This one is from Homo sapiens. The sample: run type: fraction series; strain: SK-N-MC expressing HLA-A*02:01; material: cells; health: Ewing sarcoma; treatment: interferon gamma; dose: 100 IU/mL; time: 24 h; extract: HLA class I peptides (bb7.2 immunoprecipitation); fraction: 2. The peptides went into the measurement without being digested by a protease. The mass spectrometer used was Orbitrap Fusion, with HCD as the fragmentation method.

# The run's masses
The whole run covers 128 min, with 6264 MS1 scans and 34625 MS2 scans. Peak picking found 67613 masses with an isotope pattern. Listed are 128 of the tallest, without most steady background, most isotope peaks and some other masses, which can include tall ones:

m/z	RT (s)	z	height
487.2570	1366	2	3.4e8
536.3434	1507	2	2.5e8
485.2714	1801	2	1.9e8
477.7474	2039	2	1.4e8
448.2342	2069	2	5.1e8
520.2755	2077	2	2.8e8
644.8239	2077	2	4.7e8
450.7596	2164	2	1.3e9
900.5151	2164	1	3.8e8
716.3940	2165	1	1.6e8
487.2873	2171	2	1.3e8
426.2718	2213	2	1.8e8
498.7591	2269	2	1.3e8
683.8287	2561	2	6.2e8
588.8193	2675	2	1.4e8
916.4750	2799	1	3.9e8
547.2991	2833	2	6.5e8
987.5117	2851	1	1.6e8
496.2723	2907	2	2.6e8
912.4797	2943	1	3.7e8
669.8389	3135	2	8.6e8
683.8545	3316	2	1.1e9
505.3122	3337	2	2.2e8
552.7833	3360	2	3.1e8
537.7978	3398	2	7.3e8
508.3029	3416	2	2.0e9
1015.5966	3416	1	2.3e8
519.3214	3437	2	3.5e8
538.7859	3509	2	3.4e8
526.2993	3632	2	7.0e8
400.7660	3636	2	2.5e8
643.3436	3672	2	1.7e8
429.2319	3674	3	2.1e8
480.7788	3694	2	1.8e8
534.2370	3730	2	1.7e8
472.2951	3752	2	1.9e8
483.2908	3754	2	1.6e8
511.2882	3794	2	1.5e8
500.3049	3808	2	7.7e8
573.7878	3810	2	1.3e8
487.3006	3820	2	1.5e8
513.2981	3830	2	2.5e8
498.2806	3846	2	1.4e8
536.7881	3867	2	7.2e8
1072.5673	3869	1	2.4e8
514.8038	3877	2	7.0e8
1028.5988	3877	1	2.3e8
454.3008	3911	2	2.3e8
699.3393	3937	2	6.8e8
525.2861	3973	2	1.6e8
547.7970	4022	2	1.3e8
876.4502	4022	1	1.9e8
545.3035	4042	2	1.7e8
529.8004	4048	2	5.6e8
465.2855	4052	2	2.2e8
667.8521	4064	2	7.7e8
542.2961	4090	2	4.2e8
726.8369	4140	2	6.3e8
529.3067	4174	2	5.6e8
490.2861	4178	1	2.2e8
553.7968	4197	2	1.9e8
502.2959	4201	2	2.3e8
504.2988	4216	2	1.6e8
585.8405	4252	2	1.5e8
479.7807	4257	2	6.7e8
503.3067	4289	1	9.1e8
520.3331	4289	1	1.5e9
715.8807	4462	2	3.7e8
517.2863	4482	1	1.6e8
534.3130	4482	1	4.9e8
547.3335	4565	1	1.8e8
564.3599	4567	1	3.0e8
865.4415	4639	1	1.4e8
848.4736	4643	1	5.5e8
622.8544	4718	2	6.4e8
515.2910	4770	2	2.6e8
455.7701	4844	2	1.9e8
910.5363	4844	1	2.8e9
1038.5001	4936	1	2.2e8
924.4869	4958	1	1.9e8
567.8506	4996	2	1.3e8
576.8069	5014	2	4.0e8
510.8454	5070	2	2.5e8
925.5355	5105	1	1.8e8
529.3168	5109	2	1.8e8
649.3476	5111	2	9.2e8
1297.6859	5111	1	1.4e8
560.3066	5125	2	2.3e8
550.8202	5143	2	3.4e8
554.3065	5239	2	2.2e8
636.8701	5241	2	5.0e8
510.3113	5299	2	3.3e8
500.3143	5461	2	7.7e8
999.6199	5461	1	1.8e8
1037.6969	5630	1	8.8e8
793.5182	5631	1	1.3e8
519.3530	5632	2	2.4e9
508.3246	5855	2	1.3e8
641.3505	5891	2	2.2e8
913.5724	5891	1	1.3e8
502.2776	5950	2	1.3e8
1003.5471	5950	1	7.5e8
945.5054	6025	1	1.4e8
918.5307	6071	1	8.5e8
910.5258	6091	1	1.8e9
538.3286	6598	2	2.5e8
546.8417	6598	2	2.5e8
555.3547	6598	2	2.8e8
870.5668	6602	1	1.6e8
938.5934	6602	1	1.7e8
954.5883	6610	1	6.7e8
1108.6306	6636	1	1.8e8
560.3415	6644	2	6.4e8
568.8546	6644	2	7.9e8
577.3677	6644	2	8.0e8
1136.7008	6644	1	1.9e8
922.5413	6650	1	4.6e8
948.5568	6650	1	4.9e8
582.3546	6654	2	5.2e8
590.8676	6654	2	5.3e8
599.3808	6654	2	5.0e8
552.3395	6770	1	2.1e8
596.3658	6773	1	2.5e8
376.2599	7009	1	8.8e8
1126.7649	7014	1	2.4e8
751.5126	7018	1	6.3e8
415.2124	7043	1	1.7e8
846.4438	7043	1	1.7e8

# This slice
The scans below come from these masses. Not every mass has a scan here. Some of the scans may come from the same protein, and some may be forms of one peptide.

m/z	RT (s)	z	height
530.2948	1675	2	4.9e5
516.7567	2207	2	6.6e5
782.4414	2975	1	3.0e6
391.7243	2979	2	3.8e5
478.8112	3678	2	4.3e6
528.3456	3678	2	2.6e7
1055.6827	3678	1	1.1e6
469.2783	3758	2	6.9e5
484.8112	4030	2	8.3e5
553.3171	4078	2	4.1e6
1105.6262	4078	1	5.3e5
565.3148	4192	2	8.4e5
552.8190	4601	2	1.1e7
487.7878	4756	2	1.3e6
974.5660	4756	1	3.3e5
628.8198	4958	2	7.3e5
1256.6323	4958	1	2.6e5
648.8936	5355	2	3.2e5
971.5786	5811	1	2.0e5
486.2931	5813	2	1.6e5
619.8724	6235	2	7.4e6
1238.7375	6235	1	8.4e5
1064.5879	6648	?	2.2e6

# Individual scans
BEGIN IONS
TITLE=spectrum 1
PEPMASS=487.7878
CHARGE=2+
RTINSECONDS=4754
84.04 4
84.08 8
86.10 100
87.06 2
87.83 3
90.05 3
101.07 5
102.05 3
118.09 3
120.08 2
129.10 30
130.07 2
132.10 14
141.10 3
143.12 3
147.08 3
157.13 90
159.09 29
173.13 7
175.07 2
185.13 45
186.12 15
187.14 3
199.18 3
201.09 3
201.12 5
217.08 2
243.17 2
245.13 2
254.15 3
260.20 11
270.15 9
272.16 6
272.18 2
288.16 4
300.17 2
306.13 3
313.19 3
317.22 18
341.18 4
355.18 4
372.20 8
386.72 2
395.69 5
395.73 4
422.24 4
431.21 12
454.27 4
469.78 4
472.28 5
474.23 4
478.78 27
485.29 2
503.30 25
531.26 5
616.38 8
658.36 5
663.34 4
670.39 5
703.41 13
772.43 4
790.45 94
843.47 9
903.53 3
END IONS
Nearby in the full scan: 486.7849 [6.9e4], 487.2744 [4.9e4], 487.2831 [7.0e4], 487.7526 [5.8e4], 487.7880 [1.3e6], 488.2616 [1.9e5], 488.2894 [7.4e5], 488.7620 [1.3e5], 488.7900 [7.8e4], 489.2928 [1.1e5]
Proposed sequence: ALSSLWGKL
How sure: secure
Protein: Eukaryotic translation initiation factor 3 subunit E (EIF3E, P60228)
Fragment matches:
m/z 132.10: y(1)
m/z 260.20: y(2)
m/z 317.22: y(3)
m/z 503.30: y(4)
m/z 616.38: y(5)
m/z 703.41: y(6)
m/z 790.45: y(7)
m/z 395.73: y(7)^2+
m/z 903.53: y(8)
m/z 185.13: b(2)
m/z 272.16: b(3)
m/z 472.28: b(5)
m/z 658.36: b(6)
m/z 843.47: b(8)
m/z 422.24: b(8)^2+
m/z 243.17: y(2)-NH3
m/z 485.29: y(4)-H2O
m/z 772.43: y(7)-H2O
m/z 386.72: y(7)-H2O^2+
m/z 254.15: b(3)-H2O
m/z 341.18: b(4)-H2O
m/z 454.27: b(5)-H2O
m/z 157.13: a(2)
m/z 478.78: precursor-H2O^2+
m/z 147.08: int. SS-CO
m/z 173.13: int. LS-CO
m/z 175.07: int. SS
m/z 186.12: int. GK
m/z 201.12: int. LS
m/z 270.15: int. LSS-H2O
m/z 272.18: int. LW-CO
m/z 288.16: int. LSS
m/z 300.17: int. LW
m/z 372.20: int. WGK
m/z 474.23: int. SSLW
m/z 84.08: Imm-K-NH3
m/z 86.10: Imm-L/I
m/z 159.09: Imm-W

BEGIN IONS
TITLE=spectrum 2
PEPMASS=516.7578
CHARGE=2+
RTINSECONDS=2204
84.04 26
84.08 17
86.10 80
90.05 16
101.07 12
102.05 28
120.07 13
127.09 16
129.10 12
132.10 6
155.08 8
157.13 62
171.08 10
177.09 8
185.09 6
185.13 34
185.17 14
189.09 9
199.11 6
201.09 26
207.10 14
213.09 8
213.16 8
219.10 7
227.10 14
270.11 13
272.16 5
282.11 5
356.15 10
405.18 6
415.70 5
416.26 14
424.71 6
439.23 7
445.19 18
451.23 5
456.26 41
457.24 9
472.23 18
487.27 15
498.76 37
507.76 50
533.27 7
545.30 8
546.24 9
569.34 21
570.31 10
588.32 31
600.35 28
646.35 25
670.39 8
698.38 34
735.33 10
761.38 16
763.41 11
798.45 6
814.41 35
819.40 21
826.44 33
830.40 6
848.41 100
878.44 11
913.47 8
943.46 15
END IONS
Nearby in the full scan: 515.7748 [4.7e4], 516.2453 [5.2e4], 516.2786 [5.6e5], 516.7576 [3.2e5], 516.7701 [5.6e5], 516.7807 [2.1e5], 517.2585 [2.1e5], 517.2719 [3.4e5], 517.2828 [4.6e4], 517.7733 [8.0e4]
Proposed sequence: KLNMTPEEA
How sure: secure
Protein: Eukaryotic translation initiation factor 3 subunit E (EIF3E, P60228)
Fragment matches:
m/z 90.05: y(1)
m/z 219.10: y(2)
m/z 445.19: y(4)
m/z 546.24: y(5)
m/z 487.27: b(4)
m/z 588.32: b(5)
m/z 814.41: b(7)
m/z 943.46: b(8)
m/z 472.23: b(8)^2+
m/z 201.09: y(2)-H2O
m/z 570.31: b(5)-H2O
m/z 356.15: int. PEE
m/z 84.04: Imm-E-H2O
m/z 84.08: Imm-K-NH3
m/z 86.10: Imm-L/I
m/z 102.05: Imm-E
Probably mixed in: ALSDTEQRL [z=2] - y(1) 132.10, b(2) 185.13, b(3) 272.16, y(3) 416.26, y(4) 545.30, y(5) 646.35, y(6) 761.38, y(7) 848.41

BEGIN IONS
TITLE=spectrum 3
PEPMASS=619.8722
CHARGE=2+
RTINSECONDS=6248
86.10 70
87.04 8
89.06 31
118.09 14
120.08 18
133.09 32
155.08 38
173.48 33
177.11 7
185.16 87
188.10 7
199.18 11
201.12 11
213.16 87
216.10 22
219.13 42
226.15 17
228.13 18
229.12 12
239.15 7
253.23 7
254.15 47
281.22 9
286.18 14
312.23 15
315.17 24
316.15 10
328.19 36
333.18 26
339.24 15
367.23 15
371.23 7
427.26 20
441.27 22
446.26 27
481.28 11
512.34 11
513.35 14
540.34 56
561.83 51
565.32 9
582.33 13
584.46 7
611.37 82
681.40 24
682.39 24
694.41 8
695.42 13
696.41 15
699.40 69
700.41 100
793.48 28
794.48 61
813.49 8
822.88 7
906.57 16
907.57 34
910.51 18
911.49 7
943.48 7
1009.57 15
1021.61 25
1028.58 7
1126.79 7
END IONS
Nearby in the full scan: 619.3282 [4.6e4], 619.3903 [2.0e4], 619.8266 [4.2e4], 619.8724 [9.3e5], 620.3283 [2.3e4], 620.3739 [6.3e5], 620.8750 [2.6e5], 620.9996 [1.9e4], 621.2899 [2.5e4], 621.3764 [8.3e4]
Proposed sequence: VLVDLPGVINTV
How sure: secure
Protein: Dynamin-like GTPase OPA1, mitochondrial (OPA1, O60313)
Fragment matches:
m/z 118.09: y(1)
m/z 219.13: y(2)
m/z 333.18: y(3)
m/z 446.26: y(4)
m/z 699.40: y(7)
m/z 213.16: b(2)
m/z 312.23: b(3)
m/z 427.26: b(4)
m/z 540.34: b(5)
m/z 694.41: b(7)
m/z 793.48: b(8)
m/z 906.57: b(9)
m/z 201.12: y(2)-H2O
m/z 315.17: y(3)-H2O
m/z 316.15: y(3)-NH3
m/z 681.40: y(7)-H2O
m/z 794.48: y(8)-H2O
m/z 185.16: a(2)
m/z 512.34: a(5)
m/z 155.08: int. PG
m/z 188.10: int. NT-CO
m/z 216.10: int. NT
m/z 228.13: int. IN
m/z 229.12: int. DL
m/z 254.15: int. PGV
m/z 328.19: int. LVD
m/z 367.23: int. LPGV
m/z 441.27: int. LVDL
m/z 481.28: int. PGVIN
m/z 582.33: int. PGVINT
m/z 86.10: Imm-L/I

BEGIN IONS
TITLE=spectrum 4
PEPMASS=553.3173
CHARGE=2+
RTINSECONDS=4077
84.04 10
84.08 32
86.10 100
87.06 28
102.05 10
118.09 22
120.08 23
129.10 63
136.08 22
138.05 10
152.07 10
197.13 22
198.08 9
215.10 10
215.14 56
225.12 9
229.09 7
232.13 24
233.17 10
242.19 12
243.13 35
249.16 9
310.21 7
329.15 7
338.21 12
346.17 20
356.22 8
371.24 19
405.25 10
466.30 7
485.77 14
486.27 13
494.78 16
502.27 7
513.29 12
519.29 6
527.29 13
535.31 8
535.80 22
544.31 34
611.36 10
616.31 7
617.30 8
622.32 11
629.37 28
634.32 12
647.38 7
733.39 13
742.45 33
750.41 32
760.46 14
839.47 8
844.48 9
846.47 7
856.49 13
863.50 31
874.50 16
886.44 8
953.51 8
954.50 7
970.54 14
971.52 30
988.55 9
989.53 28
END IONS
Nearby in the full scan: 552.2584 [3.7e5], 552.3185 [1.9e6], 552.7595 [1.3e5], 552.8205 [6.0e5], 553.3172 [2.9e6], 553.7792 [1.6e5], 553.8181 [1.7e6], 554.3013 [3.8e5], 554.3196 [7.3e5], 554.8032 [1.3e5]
Proposed sequence: ELIKYLNNV
How sure: secure
Protein: Mitotic spindle assembly checkpoint protein MAD2A (MAD2L1, Q13257)
Fragment matches:
m/z 118.09: y(1)
m/z 232.13: y(2)
m/z 346.17: y(3)
m/z 622.32: y(5)
m/z 750.41: y(6)
m/z 863.50: y(7)
m/z 243.13: b(2)
m/z 356.22: b(3)
m/z 647.38: b(5)
m/z 760.46: b(6)
m/z 874.50: b(7)
m/z 988.55: b(8)
m/z 494.78: b(8)^2+
m/z 215.10: y(2)-NH3
m/z 329.15: y(3)-NH3
m/z 733.39: y(6)-NH3
m/z 846.47: y(7)-NH3
m/z 225.12: b(2)-H2O
m/z 338.21: b(3)-H2O
m/z 466.30: b(4)-H2O
m/z 629.37: b(5)-H2O
m/z 742.45: b(6)-H2O
m/z 856.49: b(7)-H2O
m/z 970.54: b(8)-H2O
m/z 971.52: b(8)-NH3
m/z 485.77: b(8)-H2O^2+
m/z 486.27: b(8)-NH3^2+
m/z 102.05: a(1)
m/z 215.14: a(2)
m/z 544.31: precursor-H2O^2+
m/z 229.09: int. NN
m/z 242.19: int. IK
m/z 405.25: int. IKY
m/z 519.29: int. KYLN
m/z 84.04: Imm-E-H2O
m/z 84.08: Imm-K-NH3
m/z 86.10: Imm-L/I
m/z 87.06: Imm-N
m/z 136.08: Imm-Y

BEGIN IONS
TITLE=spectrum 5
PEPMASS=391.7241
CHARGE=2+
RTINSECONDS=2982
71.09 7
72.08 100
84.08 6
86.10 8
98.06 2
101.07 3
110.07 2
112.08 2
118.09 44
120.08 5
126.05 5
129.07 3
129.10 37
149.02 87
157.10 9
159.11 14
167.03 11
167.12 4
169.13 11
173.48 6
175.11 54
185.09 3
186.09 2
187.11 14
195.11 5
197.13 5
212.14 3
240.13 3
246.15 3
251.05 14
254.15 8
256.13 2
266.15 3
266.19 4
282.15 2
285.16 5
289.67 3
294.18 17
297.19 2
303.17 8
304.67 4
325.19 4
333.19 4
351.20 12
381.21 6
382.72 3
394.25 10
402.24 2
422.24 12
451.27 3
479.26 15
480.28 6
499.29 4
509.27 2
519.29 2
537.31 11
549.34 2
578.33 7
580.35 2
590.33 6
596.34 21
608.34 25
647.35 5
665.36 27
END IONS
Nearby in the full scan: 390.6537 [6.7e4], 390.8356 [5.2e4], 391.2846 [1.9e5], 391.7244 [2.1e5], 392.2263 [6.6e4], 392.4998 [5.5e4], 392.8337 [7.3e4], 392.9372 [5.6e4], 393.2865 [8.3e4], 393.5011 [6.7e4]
Proposed sequence: VSPPVGAGV
How sure: secure
Protein: Protocadherin alpha-5 (PCDHA5, Q9Y5H7) (or a close relative)
Fragment matches:
m/z 118.09: y(1)
m/z 175.11: y(2)
m/z 246.15: y(3)
m/z 303.17: y(4)
m/z 402.24: y(5)
m/z 499.29: y(6)
m/z 596.34: y(7)
m/z 187.11: b(2)
m/z 381.21: b(4)
m/z 480.28: b(5)
m/z 537.31: b(6)
m/z 608.34: b(7)
m/z 665.36: b(8)
m/z 157.10: y(2)-H2O
m/z 285.16: y(4)-H2O
m/z 266.15: b(3)-H2O
m/z 519.29: b(6)-H2O
m/z 590.33: b(7)-H2O
m/z 647.35: b(8)-H2O
m/z 159.11: a(2)
m/z 580.35: a(7)
m/z 382.72: precursor-H2O^2+
m/z 101.07: int. GA-CO
m/z 129.07: int. GA
m/z 167.12: int. PP-CO
m/z 169.13: int. PV-CO
m/z 185.09: int. SP
m/z 186.09: int. GAG
m/z 195.11: int. PP
m/z 197.13: int. PV
m/z 254.15: int. PVG
m/z 282.15: int. SPP
m/z 294.18: int. PPV
m/z 325.19: int. PVGA
m/z 351.20: int. PPVG
m/z 422.24: int. PPVGA
m/z 479.26: int. PPVGAG
m/z 72.08: Imm-V

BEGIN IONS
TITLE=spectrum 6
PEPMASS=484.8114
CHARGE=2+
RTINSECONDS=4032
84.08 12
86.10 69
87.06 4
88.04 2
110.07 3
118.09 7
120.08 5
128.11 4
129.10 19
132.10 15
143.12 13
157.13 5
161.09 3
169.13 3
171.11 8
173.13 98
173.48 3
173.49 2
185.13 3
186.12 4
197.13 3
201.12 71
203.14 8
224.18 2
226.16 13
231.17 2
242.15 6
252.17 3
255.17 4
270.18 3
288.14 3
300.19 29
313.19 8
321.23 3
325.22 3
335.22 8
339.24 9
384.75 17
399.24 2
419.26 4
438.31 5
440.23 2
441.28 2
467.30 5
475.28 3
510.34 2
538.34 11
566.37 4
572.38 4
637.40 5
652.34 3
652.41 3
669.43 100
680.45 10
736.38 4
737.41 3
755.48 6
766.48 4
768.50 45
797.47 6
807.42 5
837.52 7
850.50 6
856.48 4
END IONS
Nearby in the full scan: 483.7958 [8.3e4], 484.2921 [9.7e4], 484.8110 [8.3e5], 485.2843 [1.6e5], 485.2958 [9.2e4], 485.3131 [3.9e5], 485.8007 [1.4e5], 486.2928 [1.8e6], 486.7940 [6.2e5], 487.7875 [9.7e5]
Proposed sequence: SIVPKLQAI
How sure: secure
Protein: Lysine-specific demethylase 2A (KDM2A, Q9Y2K7)
Fragment matches:
m/z 132.10: y(1)
m/z 203.14: y(2)
m/z 572.38: y(5)
m/z 669.43: y(6)
m/z 335.22: y(6)^2+
m/z 768.50: y(7)
m/z 384.75: y(7)^2+
m/z 201.12: b(2)
m/z 300.19: b(3)
m/z 766.48: b(7)
m/z 837.52: b(8)
m/z 419.26: b(8)^2+
m/z 185.13: y(2)-H2O
m/z 313.19: y(3)-H2O
m/z 652.41: y(6)-NH3
m/z 173.13: a(2)
m/z 169.13: int. VP-CO
m/z 197.13: int. VP
m/z 226.16: int. PK
m/z 242.15: int. LQ
m/z 325.22: int. VPK
m/z 339.24: int. PKL
m/z 438.31: int. IVPK
m/z 441.28: int. KLQA
m/z 467.30: int. PKLQ
m/z 538.34: int. PKLQA
m/z 84.08: Imm-K-NH3
m/z 86.10: Imm-L/I

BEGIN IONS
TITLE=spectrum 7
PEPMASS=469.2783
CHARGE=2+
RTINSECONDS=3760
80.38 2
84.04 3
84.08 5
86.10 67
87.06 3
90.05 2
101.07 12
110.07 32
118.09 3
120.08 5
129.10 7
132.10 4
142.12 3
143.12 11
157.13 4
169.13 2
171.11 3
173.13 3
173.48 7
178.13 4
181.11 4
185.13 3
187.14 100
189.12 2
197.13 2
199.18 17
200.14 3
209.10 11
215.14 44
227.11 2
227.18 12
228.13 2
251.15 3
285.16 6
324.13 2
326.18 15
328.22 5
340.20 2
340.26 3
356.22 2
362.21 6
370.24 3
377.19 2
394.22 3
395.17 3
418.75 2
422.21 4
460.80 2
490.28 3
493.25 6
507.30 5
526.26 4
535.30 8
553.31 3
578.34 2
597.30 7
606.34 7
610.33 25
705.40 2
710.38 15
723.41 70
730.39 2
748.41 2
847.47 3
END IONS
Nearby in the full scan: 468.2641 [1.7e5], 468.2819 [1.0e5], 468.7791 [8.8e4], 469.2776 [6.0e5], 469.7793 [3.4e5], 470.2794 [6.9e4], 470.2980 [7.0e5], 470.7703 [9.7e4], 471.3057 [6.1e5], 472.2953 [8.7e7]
Proposed sequence: TLLGNIHAV
How sure: secure
Protein: 2-hydroxyacyl-CoA lyase 1 (HACL1, Q9UJ83)
Fragment matches:
m/z 118.09: y(1)
m/z 189.12: y(2)
m/z 326.18: y(3)
m/z 553.31: y(5)
m/z 610.33: y(6)
m/z 723.41: y(7)
m/z 362.21: y(7)^2+
m/z 418.75: y(8)^2+
m/z 215.14: b(2)
m/z 328.22: b(3)
m/z 171.11: y(2)-H2O
m/z 197.13: b(2)-H2O
m/z 187.14: a(2)
m/z 181.11: int. HA-CO
m/z 200.14: int. NI-CO
m/z 209.10: int. HA
m/z 228.13: int. NI
m/z 251.15: int. IH
m/z 285.16: int. LGN
m/z 422.21: int. GNIH
m/z 86.10: Imm-L/I
m/z 87.06: Imm-N
m/z 110.07: Imm-H
Probably mixed in: LLLAGEHAL [z=2] - y(1) 132.10, b(2) 227.18, y(3) 340.20, b(3) 340.26, y(5) 526.26, y(6) 597.30, y(7) 710.38

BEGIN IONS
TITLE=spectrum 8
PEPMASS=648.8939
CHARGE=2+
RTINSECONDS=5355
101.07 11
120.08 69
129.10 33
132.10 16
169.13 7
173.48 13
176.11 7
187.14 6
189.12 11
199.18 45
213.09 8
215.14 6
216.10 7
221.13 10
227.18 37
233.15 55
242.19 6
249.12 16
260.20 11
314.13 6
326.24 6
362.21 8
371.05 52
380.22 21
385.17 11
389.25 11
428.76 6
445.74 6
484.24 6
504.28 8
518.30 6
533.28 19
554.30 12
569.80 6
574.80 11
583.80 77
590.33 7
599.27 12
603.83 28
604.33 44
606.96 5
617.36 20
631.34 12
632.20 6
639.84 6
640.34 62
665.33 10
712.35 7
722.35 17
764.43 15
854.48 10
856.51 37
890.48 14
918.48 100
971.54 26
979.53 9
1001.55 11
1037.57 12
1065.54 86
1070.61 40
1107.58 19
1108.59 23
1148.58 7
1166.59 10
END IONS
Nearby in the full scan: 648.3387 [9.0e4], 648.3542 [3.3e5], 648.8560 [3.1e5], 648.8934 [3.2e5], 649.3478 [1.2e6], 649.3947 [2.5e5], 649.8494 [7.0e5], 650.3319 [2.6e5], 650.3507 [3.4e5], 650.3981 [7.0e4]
Proposed sequence: LLVDPDTAVLKL
How sure: probable
Protein: Glycogen synthase kinase-3 alpha (GSK3A, P49840)
Fragment matches:
m/z 132.10: y(1)
m/z 260.20: y(2)
m/z 856.51: y(8)
m/z 428.76: y(8)^2+
m/z 971.54: y(9)
m/z 1070.61: y(10)
m/z 227.18: b(2)
m/z 326.24: b(3)
m/z 199.18: a(2)
Probably mixed in: KIFEM(+15.99)GPVFTL [z=2] - y(2) 233.15, b(2) 242.19, y(3) 380.22, b(3) 389.25, b(4) 518.30, b(5) 665.33, b(6) 722.35, b(8) 918.48, b(9) 1065.54, b(10) 1166.59

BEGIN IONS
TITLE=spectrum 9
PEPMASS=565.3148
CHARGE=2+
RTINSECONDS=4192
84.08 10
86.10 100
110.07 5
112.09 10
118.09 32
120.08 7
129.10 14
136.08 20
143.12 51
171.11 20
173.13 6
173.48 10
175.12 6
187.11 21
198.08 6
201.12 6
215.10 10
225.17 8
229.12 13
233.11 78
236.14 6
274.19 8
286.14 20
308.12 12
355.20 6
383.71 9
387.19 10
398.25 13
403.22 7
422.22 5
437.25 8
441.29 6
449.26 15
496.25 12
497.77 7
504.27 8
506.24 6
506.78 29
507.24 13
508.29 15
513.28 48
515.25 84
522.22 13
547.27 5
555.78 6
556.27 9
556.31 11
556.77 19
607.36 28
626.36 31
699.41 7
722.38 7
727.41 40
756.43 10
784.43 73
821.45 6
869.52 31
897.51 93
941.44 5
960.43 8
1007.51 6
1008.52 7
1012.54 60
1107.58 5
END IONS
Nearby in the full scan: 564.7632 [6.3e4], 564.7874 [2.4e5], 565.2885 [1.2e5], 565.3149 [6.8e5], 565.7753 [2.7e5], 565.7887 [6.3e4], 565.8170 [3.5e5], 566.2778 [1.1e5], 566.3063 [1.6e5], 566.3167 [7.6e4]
Proposed sequence: RIQDLTGLDV
How sure: secure
Protein: Prolyl 4-hydroxylase subunit alpha-1 (P4HA1, P13674)
Fragment matches:
m/z 118.09: y(1)
m/z 233.11: y(2)
m/z 403.22: y(4)
m/z 504.27: y(5)
m/z 398.25: b(3)
m/z 513.28: b(4)
m/z 626.36: b(5)
m/z 727.41: b(6)
m/z 784.43: b(7)
m/z 897.51: b(8)
m/z 449.26: b(8)^2+
m/z 1012.54: b(9)
m/z 506.78: b(9)^2+
m/z 215.10: y(2)-H2O
m/z 496.25: b(4)-NH3
m/z 355.20: b(6)-H2O^2+
m/z 383.71: b(7)-H2O^2+
m/z 497.77: b(9)-H2O^2+
m/z 699.41: a(6)
m/z 756.43: a(7)
m/z 869.52: a(8)
m/z 556.31: precursor-H2O^2+
m/z 143.12: int. GL-CO
m/z 171.11: int. GL
m/z 201.12: int. DL-CO
m/z 229.12: int. DL
m/z 286.14: int. GLD
m/z 387.19: int. DLTG
m/z 86.10: Imm-L/I
m/z 112.09: Imm-R-NH3

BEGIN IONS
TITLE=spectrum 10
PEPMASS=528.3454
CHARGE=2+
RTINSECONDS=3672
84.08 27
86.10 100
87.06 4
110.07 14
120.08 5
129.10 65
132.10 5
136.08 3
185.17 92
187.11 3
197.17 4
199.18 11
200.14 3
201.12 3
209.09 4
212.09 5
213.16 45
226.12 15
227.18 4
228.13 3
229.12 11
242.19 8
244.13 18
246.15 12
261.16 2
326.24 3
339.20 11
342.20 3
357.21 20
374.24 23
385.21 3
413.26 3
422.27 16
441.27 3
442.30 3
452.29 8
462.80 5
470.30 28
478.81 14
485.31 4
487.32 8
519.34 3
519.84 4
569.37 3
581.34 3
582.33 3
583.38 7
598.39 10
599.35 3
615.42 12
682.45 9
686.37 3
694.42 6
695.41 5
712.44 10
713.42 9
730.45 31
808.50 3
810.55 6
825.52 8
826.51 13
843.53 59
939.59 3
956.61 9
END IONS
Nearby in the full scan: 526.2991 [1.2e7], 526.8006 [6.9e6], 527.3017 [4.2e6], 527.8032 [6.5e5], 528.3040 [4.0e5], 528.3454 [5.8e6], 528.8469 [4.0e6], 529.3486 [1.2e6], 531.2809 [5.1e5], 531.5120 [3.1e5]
Proposed sequence: VLLDKIKNL
How sure: secure
Protein: Collagen alpha-3(VI) chain (COL6A3, P12111)
Fragment matches:
m/z 132.10: y(1)
m/z 246.15: y(2)
m/z 374.24: y(3)
m/z 487.32: y(4)
m/z 615.42: y(5)
m/z 730.45: y(6)
m/z 843.53: y(7)
m/z 422.27: y(7)^2+
m/z 956.61: y(8)
m/z 478.81: y(8)^2+
m/z 213.16: b(2)
m/z 326.24: b(3)
m/z 441.27: b(4)
m/z 569.37: b(5)
m/z 682.45: b(6)
m/z 810.55: b(7)
m/z 462.80: b(8)^2+
m/z 228.13: y(2)-H2O
m/z 229.12: y(2)-NH3
m/z 357.21: y(3)-NH3
m/z 470.30: y(4)-NH3
m/z 598.39: y(5)-NH3
m/z 712.44: y(6)-H2O
m/z 713.42: y(6)-NH3
m/z 825.52: y(7)-H2O
m/z 826.51: y(7)-NH3
m/z 413.26: y(7)-H2O^2+
m/z 939.59: y(8)-NH3
m/z 185.17: a(2)
m/z 519.34: precursor-H2O^2+
m/z 519.84: precursor-NH3^2+
m/z 199.18: int. LL-CO
m/z 227.18: int. LL
m/z 242.19: int. KI
m/z 244.13: int. DK
m/z 342.20: int. LLD
m/z 485.31: int. DKIK
m/z 84.08: Imm-K-NH3
m/z 86.10: Imm-L/I
m/z 87.06: Imm-N

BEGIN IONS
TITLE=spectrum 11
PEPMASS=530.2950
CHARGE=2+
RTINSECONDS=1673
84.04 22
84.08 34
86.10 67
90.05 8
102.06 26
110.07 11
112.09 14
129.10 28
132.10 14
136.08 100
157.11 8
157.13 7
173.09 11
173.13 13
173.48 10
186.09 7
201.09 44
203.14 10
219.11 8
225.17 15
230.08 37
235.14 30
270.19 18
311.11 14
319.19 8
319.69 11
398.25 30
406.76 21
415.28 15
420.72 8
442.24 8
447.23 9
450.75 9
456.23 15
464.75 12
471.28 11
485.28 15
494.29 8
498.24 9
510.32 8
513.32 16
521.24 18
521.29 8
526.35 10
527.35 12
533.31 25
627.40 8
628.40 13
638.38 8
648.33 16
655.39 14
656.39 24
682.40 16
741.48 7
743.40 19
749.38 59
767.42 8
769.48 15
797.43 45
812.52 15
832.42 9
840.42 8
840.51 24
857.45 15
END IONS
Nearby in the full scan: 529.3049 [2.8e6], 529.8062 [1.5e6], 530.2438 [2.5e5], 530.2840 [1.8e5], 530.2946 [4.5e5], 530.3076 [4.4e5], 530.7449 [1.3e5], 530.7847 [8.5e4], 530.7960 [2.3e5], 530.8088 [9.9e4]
Proposed sequence: RLKDTENAI
How sure: secure
Protein: Dynamin-like GTPase OPA1, mitochondrial (OPA1, O60313)
Fragment matches:
m/z 132.10: y(1)
m/z 203.14: y(2)
m/z 270.19: b(2)
m/z 513.32: b(4)
m/z 743.40: b(6)
m/z 857.45: b(7)
m/z 464.75: b(8)^2+
m/z 840.42: b(7)-NH3
m/z 420.72: b(7)-NH3^2+
m/z 456.23: b(8)-NH3^2+
m/z 521.29: precursor-H2O^2+
m/z 84.04: Imm-E-H2O
m/z 84.08: Imm-K-NH3
m/z 86.10: Imm-L/I
m/z 102.06: Imm-E
m/z 112.09: Imm-R-NH3

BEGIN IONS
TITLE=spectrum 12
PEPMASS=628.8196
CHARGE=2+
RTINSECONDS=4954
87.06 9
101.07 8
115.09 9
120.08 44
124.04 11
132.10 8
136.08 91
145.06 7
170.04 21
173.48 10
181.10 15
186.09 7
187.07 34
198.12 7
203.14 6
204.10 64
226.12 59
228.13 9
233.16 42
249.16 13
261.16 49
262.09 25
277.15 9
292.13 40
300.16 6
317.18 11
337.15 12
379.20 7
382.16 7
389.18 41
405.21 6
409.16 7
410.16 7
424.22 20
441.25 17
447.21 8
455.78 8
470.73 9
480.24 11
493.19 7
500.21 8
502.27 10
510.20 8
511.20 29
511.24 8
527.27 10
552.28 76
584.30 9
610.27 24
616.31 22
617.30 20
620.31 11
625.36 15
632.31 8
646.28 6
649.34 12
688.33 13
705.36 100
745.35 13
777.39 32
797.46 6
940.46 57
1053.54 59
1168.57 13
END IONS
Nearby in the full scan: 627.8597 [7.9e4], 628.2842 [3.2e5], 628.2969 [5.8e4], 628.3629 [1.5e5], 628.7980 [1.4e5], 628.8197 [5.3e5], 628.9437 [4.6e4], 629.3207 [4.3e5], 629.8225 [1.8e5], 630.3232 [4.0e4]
Proposed sequence: FLYQPQYLNA
How sure: secure
Protein: Eukaryotic translation initiation factor 3 subunit E (EIF3E, P60228)
Fragment matches:
m/z 204.10: y(2)
m/z 317.18: y(3)
m/z 480.24: y(4)
m/z 705.36: y(6)
m/z 261.16: b(2)
m/z 424.22: b(3)
m/z 552.28: b(4)
m/z 649.34: b(5)
m/z 777.39: b(6)
m/z 940.46: b(7)
m/z 1053.54: b(8)
m/z 186.09: y(2)-H2O
m/z 187.07: y(2)-NH3
m/z 300.16: y(3)-NH3
m/z 688.33: y(6)-NH3
m/z 632.31: b(5)-NH3
m/z 233.16: a(2)
m/z 620.31: precursor-NH3^2+
m/z 198.12: int. QP-CO
m/z 226.12: int. QP
m/z 228.13: int. LN
m/z 249.16: int. LY-CO
m/z 277.15: int. LY
m/z 292.13: int. YQ
m/z 389.18: int. YQP
m/z 405.21: int. LYQ
m/z 502.27: int. LYQP
m/z 616.31: int. PQYLN
m/z 87.06: Imm-N
m/z 101.07: Imm-Q
m/z 120.08: Imm-F
m/z 136.08: Imm-Y

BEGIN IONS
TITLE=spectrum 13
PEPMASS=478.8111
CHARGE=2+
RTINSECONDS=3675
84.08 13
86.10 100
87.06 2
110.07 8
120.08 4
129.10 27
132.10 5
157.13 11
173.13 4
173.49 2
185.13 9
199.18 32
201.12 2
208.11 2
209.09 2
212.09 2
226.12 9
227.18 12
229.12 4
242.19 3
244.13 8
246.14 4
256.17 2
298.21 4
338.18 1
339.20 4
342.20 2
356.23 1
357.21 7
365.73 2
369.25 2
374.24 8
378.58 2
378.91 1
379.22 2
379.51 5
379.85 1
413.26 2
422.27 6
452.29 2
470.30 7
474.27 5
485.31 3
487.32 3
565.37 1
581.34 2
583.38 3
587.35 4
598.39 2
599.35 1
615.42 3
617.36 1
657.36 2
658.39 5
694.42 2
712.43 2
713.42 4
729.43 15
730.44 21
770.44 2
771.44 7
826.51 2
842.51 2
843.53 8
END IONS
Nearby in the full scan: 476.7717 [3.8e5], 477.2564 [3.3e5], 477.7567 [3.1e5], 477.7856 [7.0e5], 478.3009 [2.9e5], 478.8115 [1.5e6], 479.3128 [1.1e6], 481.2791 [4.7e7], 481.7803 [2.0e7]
Against scan 10, the neutral mass is about 99.07 Da lighter. Shared peaks include scan 10's y(1), y(2), y(3), y(4), y(5), y(7) and y(7)^2+. Shifted by that mass, divided by the ion's charge: scan 10's b(3) to 227.18 (b(2) here), b(4) to 342.20 (b(3) here), b(5) to 470.30 (b(4) here), b(6) to 583.38 (b(5) here), b(8)^2+ to 413.26 (b(7)^2+ here).
Proposed sequence: LLDKIKNL
How sure: secure
Protein: Collagen alpha-3(VI) chain (COL6A3, P12111)
Fragment matches:
m/z 132.10: y(1)
m/z 246.14: y(2)
m/z 374.24: y(3)
m/z 487.32: y(4)
m/z 615.42: y(5)
m/z 365.73: y(6)^2+
m/z 843.53: y(7)
m/z 422.27: y(7)^2+
m/z 227.18: b(2)
m/z 342.20: b(3)
m/z 470.30: b(4)
m/z 583.38: b(5)
m/z 413.26: b(7)^2+
m/z 229.12: y(2)-NH3
m/z 356.23: y(3)-H2O
m/z 357.21: y(3)-NH3
m/z 598.39: y(5)-NH3
m/z 712.43: y(6)-H2O
m/z 713.42: y(6)-NH3
m/z 826.51: y(7)-NH3
m/z 452.29: b(4)-H2O
m/z 565.37: b(5)-H2O
m/z 199.18: a(2)
m/z 242.19: int. KI
m/z 244.13: int. DK
m/z 485.31: int. DKIK
m/z 84.08: Imm-K-NH3
m/z 86.10: Imm-L/I
m/z 87.06: Imm-N

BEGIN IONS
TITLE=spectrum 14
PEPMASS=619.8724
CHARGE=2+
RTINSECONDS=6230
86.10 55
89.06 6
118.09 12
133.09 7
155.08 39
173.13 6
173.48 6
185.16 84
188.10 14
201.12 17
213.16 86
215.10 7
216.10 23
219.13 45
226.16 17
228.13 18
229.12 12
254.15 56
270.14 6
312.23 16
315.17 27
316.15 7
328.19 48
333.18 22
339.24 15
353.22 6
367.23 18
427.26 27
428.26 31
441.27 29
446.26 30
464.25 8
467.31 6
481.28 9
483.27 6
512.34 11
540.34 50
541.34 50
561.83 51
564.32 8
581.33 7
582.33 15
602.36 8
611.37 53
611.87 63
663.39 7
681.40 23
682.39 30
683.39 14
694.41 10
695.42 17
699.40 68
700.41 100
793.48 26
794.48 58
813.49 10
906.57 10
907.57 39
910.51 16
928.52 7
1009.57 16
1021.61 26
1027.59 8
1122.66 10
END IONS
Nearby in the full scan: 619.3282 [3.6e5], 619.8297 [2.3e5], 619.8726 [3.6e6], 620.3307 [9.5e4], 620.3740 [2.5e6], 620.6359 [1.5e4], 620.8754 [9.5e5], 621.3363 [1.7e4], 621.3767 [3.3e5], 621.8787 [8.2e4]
Same precursor as scan 3 and at about the same time. The peaks in common include scan 3's b(7), b(8), b(9), y(1), y(2), y(3), y(4) and y(7).
Proposed sequence: VLVDLPGVINTV
How sure: secure
Protein: Dynamin-like GTPase OPA1, mitochondrial (OPA1, O60313)
Fragment matches:
m/z 118.09: y(1)
m/z 219.13: y(2)
m/z 333.18: y(3)
m/z 446.26: y(4)
m/z 699.40: y(7)
m/z 213.16: b(2)
m/z 312.23: b(3)
m/z 427.26: b(4)
m/z 540.34: b(5)
m/z 694.41: b(7)
m/z 793.48: b(8)
m/z 906.57: b(9)
m/z 201.12: y(2)-H2O
m/z 315.17: y(3)-H2O
m/z 316.15: y(3)-NH3
m/z 428.26: y(4)-H2O
m/z 681.40: y(7)-H2O
m/z 794.48: y(8)-H2O
m/z 185.16: a(2)
m/z 512.34: a(5)
m/z 155.08: int. PG
m/z 188.10: int. NT-CO
m/z 215.10: int. VD
m/z 216.10: int. NT
m/z 228.13: int. IN
m/z 229.12: int. DL
m/z 254.15: int. PGV
m/z 328.19: int. LVD
m/z 367.23: int. LPGV
m/z 441.27: int. LVDL
m/z 481.28: int. PGVIN
m/z 582.33: int. PGVINT
m/z 86.10: Imm-L/I

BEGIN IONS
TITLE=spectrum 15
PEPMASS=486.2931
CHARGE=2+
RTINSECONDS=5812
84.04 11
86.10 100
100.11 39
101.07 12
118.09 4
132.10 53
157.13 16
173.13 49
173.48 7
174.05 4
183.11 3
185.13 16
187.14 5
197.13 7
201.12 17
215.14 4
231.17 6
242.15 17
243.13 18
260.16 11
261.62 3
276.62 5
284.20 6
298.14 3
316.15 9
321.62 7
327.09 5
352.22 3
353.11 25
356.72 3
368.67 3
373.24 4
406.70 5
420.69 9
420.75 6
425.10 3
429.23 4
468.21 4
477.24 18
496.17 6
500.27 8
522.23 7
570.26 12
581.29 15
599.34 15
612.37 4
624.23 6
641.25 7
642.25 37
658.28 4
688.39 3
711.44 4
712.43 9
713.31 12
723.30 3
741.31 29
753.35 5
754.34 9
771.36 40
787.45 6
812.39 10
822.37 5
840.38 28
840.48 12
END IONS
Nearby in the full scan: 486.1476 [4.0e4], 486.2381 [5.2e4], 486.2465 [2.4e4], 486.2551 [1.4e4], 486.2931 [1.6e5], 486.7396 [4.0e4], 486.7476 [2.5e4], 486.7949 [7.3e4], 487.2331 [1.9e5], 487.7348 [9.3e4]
Proposed sequence: ALVTDVIQL
How sure: secure
Protein: Phospholipid phosphatase-related protein type 3 (PLPPR3, Q6T4P5)
Fragment matches:
m/z 132.10: y(1)
m/z 260.16: y(2)
m/z 373.24: y(3)
m/z 688.39: y(6)
m/z 787.45: y(7)
m/z 185.13: b(2)
m/z 284.20: b(3)
m/z 500.27: b(5)
m/z 599.34: b(6)
m/z 712.43: b(7)
m/z 840.48: b(8)
m/z 242.15: y(2)-H2O
m/z 243.13: y(2)-NH3
m/z 157.13: a(2)
m/z 298.14: int. VTD-H2O
m/z 316.15: int. VTD
m/z 429.23: int. LVTD
m/z 84.04: Imm-Q-NH3
m/z 86.10: Imm-L/I
m/z 101.07: Imm-Q

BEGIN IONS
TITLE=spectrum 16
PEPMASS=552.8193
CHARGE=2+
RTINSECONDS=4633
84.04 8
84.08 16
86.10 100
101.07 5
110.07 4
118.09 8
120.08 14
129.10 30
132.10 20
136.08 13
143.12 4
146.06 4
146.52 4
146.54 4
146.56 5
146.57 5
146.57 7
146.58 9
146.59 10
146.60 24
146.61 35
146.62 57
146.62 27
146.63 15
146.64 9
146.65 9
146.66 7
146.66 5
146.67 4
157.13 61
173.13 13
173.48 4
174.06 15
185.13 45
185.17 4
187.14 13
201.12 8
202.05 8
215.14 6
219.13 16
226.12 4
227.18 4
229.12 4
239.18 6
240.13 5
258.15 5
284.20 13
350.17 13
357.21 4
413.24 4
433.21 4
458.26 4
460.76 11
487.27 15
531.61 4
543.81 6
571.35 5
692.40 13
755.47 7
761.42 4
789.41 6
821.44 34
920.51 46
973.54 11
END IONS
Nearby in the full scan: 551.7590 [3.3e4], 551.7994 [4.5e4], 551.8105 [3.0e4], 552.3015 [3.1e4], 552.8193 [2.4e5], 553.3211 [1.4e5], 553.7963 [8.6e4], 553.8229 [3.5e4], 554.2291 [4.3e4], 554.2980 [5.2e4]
Proposed sequence: none found

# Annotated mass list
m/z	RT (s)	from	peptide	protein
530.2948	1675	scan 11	RLKDTENAI	OPA1
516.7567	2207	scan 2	KLNMTPEEA	EIF3E
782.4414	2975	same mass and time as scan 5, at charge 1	VSPPVGAGV	PCDHA5 (or a close relative)
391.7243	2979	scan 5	VSPPVGAGV	PCDHA5 (or a close relative)
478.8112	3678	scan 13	LLDKIKNL	COL6A3
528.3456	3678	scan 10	VLLDKIKNL	COL6A3
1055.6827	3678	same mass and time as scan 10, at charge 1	VLLDKIKNL	COL6A3
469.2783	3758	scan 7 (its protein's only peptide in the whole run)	TLLGNIHAV	HACL1 (rests on one peptide)
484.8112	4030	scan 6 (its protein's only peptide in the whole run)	SIVPKLQAI	KDM2A (rests on one peptide)
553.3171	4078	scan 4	ELIKYLNNV	MAD2L1
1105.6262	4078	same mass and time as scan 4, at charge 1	ELIKYLNNV	MAD2L1
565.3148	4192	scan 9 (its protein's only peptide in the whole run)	RIQDLTGLDV	P4HA1 (rests on one peptide)
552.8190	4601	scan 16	unknown	-
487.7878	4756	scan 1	ALSSLWGKL	EIF3E
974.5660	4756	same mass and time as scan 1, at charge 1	ALSSLWGKL	EIF3E
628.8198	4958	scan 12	FLYQPQYLNA	EIF3E
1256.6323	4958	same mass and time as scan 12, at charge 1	FLYQPQYLNA	EIF3E
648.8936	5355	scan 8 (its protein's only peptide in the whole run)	LLVDPDTAVLKL	GSK3A (rests on one peptide)
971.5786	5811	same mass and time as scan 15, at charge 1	ALVTDVIQL	PLPPR3
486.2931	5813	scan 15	ALVTDVIQL	PLPPR3
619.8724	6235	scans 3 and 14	VLVDLPGVINTV	OPA1
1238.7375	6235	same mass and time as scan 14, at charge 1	VLVDLPGVINTV	OPA1
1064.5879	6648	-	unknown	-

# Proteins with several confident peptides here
- Scans 1, 2 and 12: 3 peptides of Eukaryotic translation initiation factor 3 subunit E (EIF3E, P60228). These scans cover residues 165-173, 236-245 and 359-367 of its 445 residues.
- Scans 3, 11 and 14: 2 peptides of Dynamin-like GTPase OPA1, mitochondrial (OPA1, O60313). These scans cover residues 395-406 and 755-763 of its 960 residues.
- Scans 10 and 13: 2 peptides of Collagen alpha-3(VI) chain (COL6A3, P12111). These scans cover residues 2468-2476 of its 3177 residues.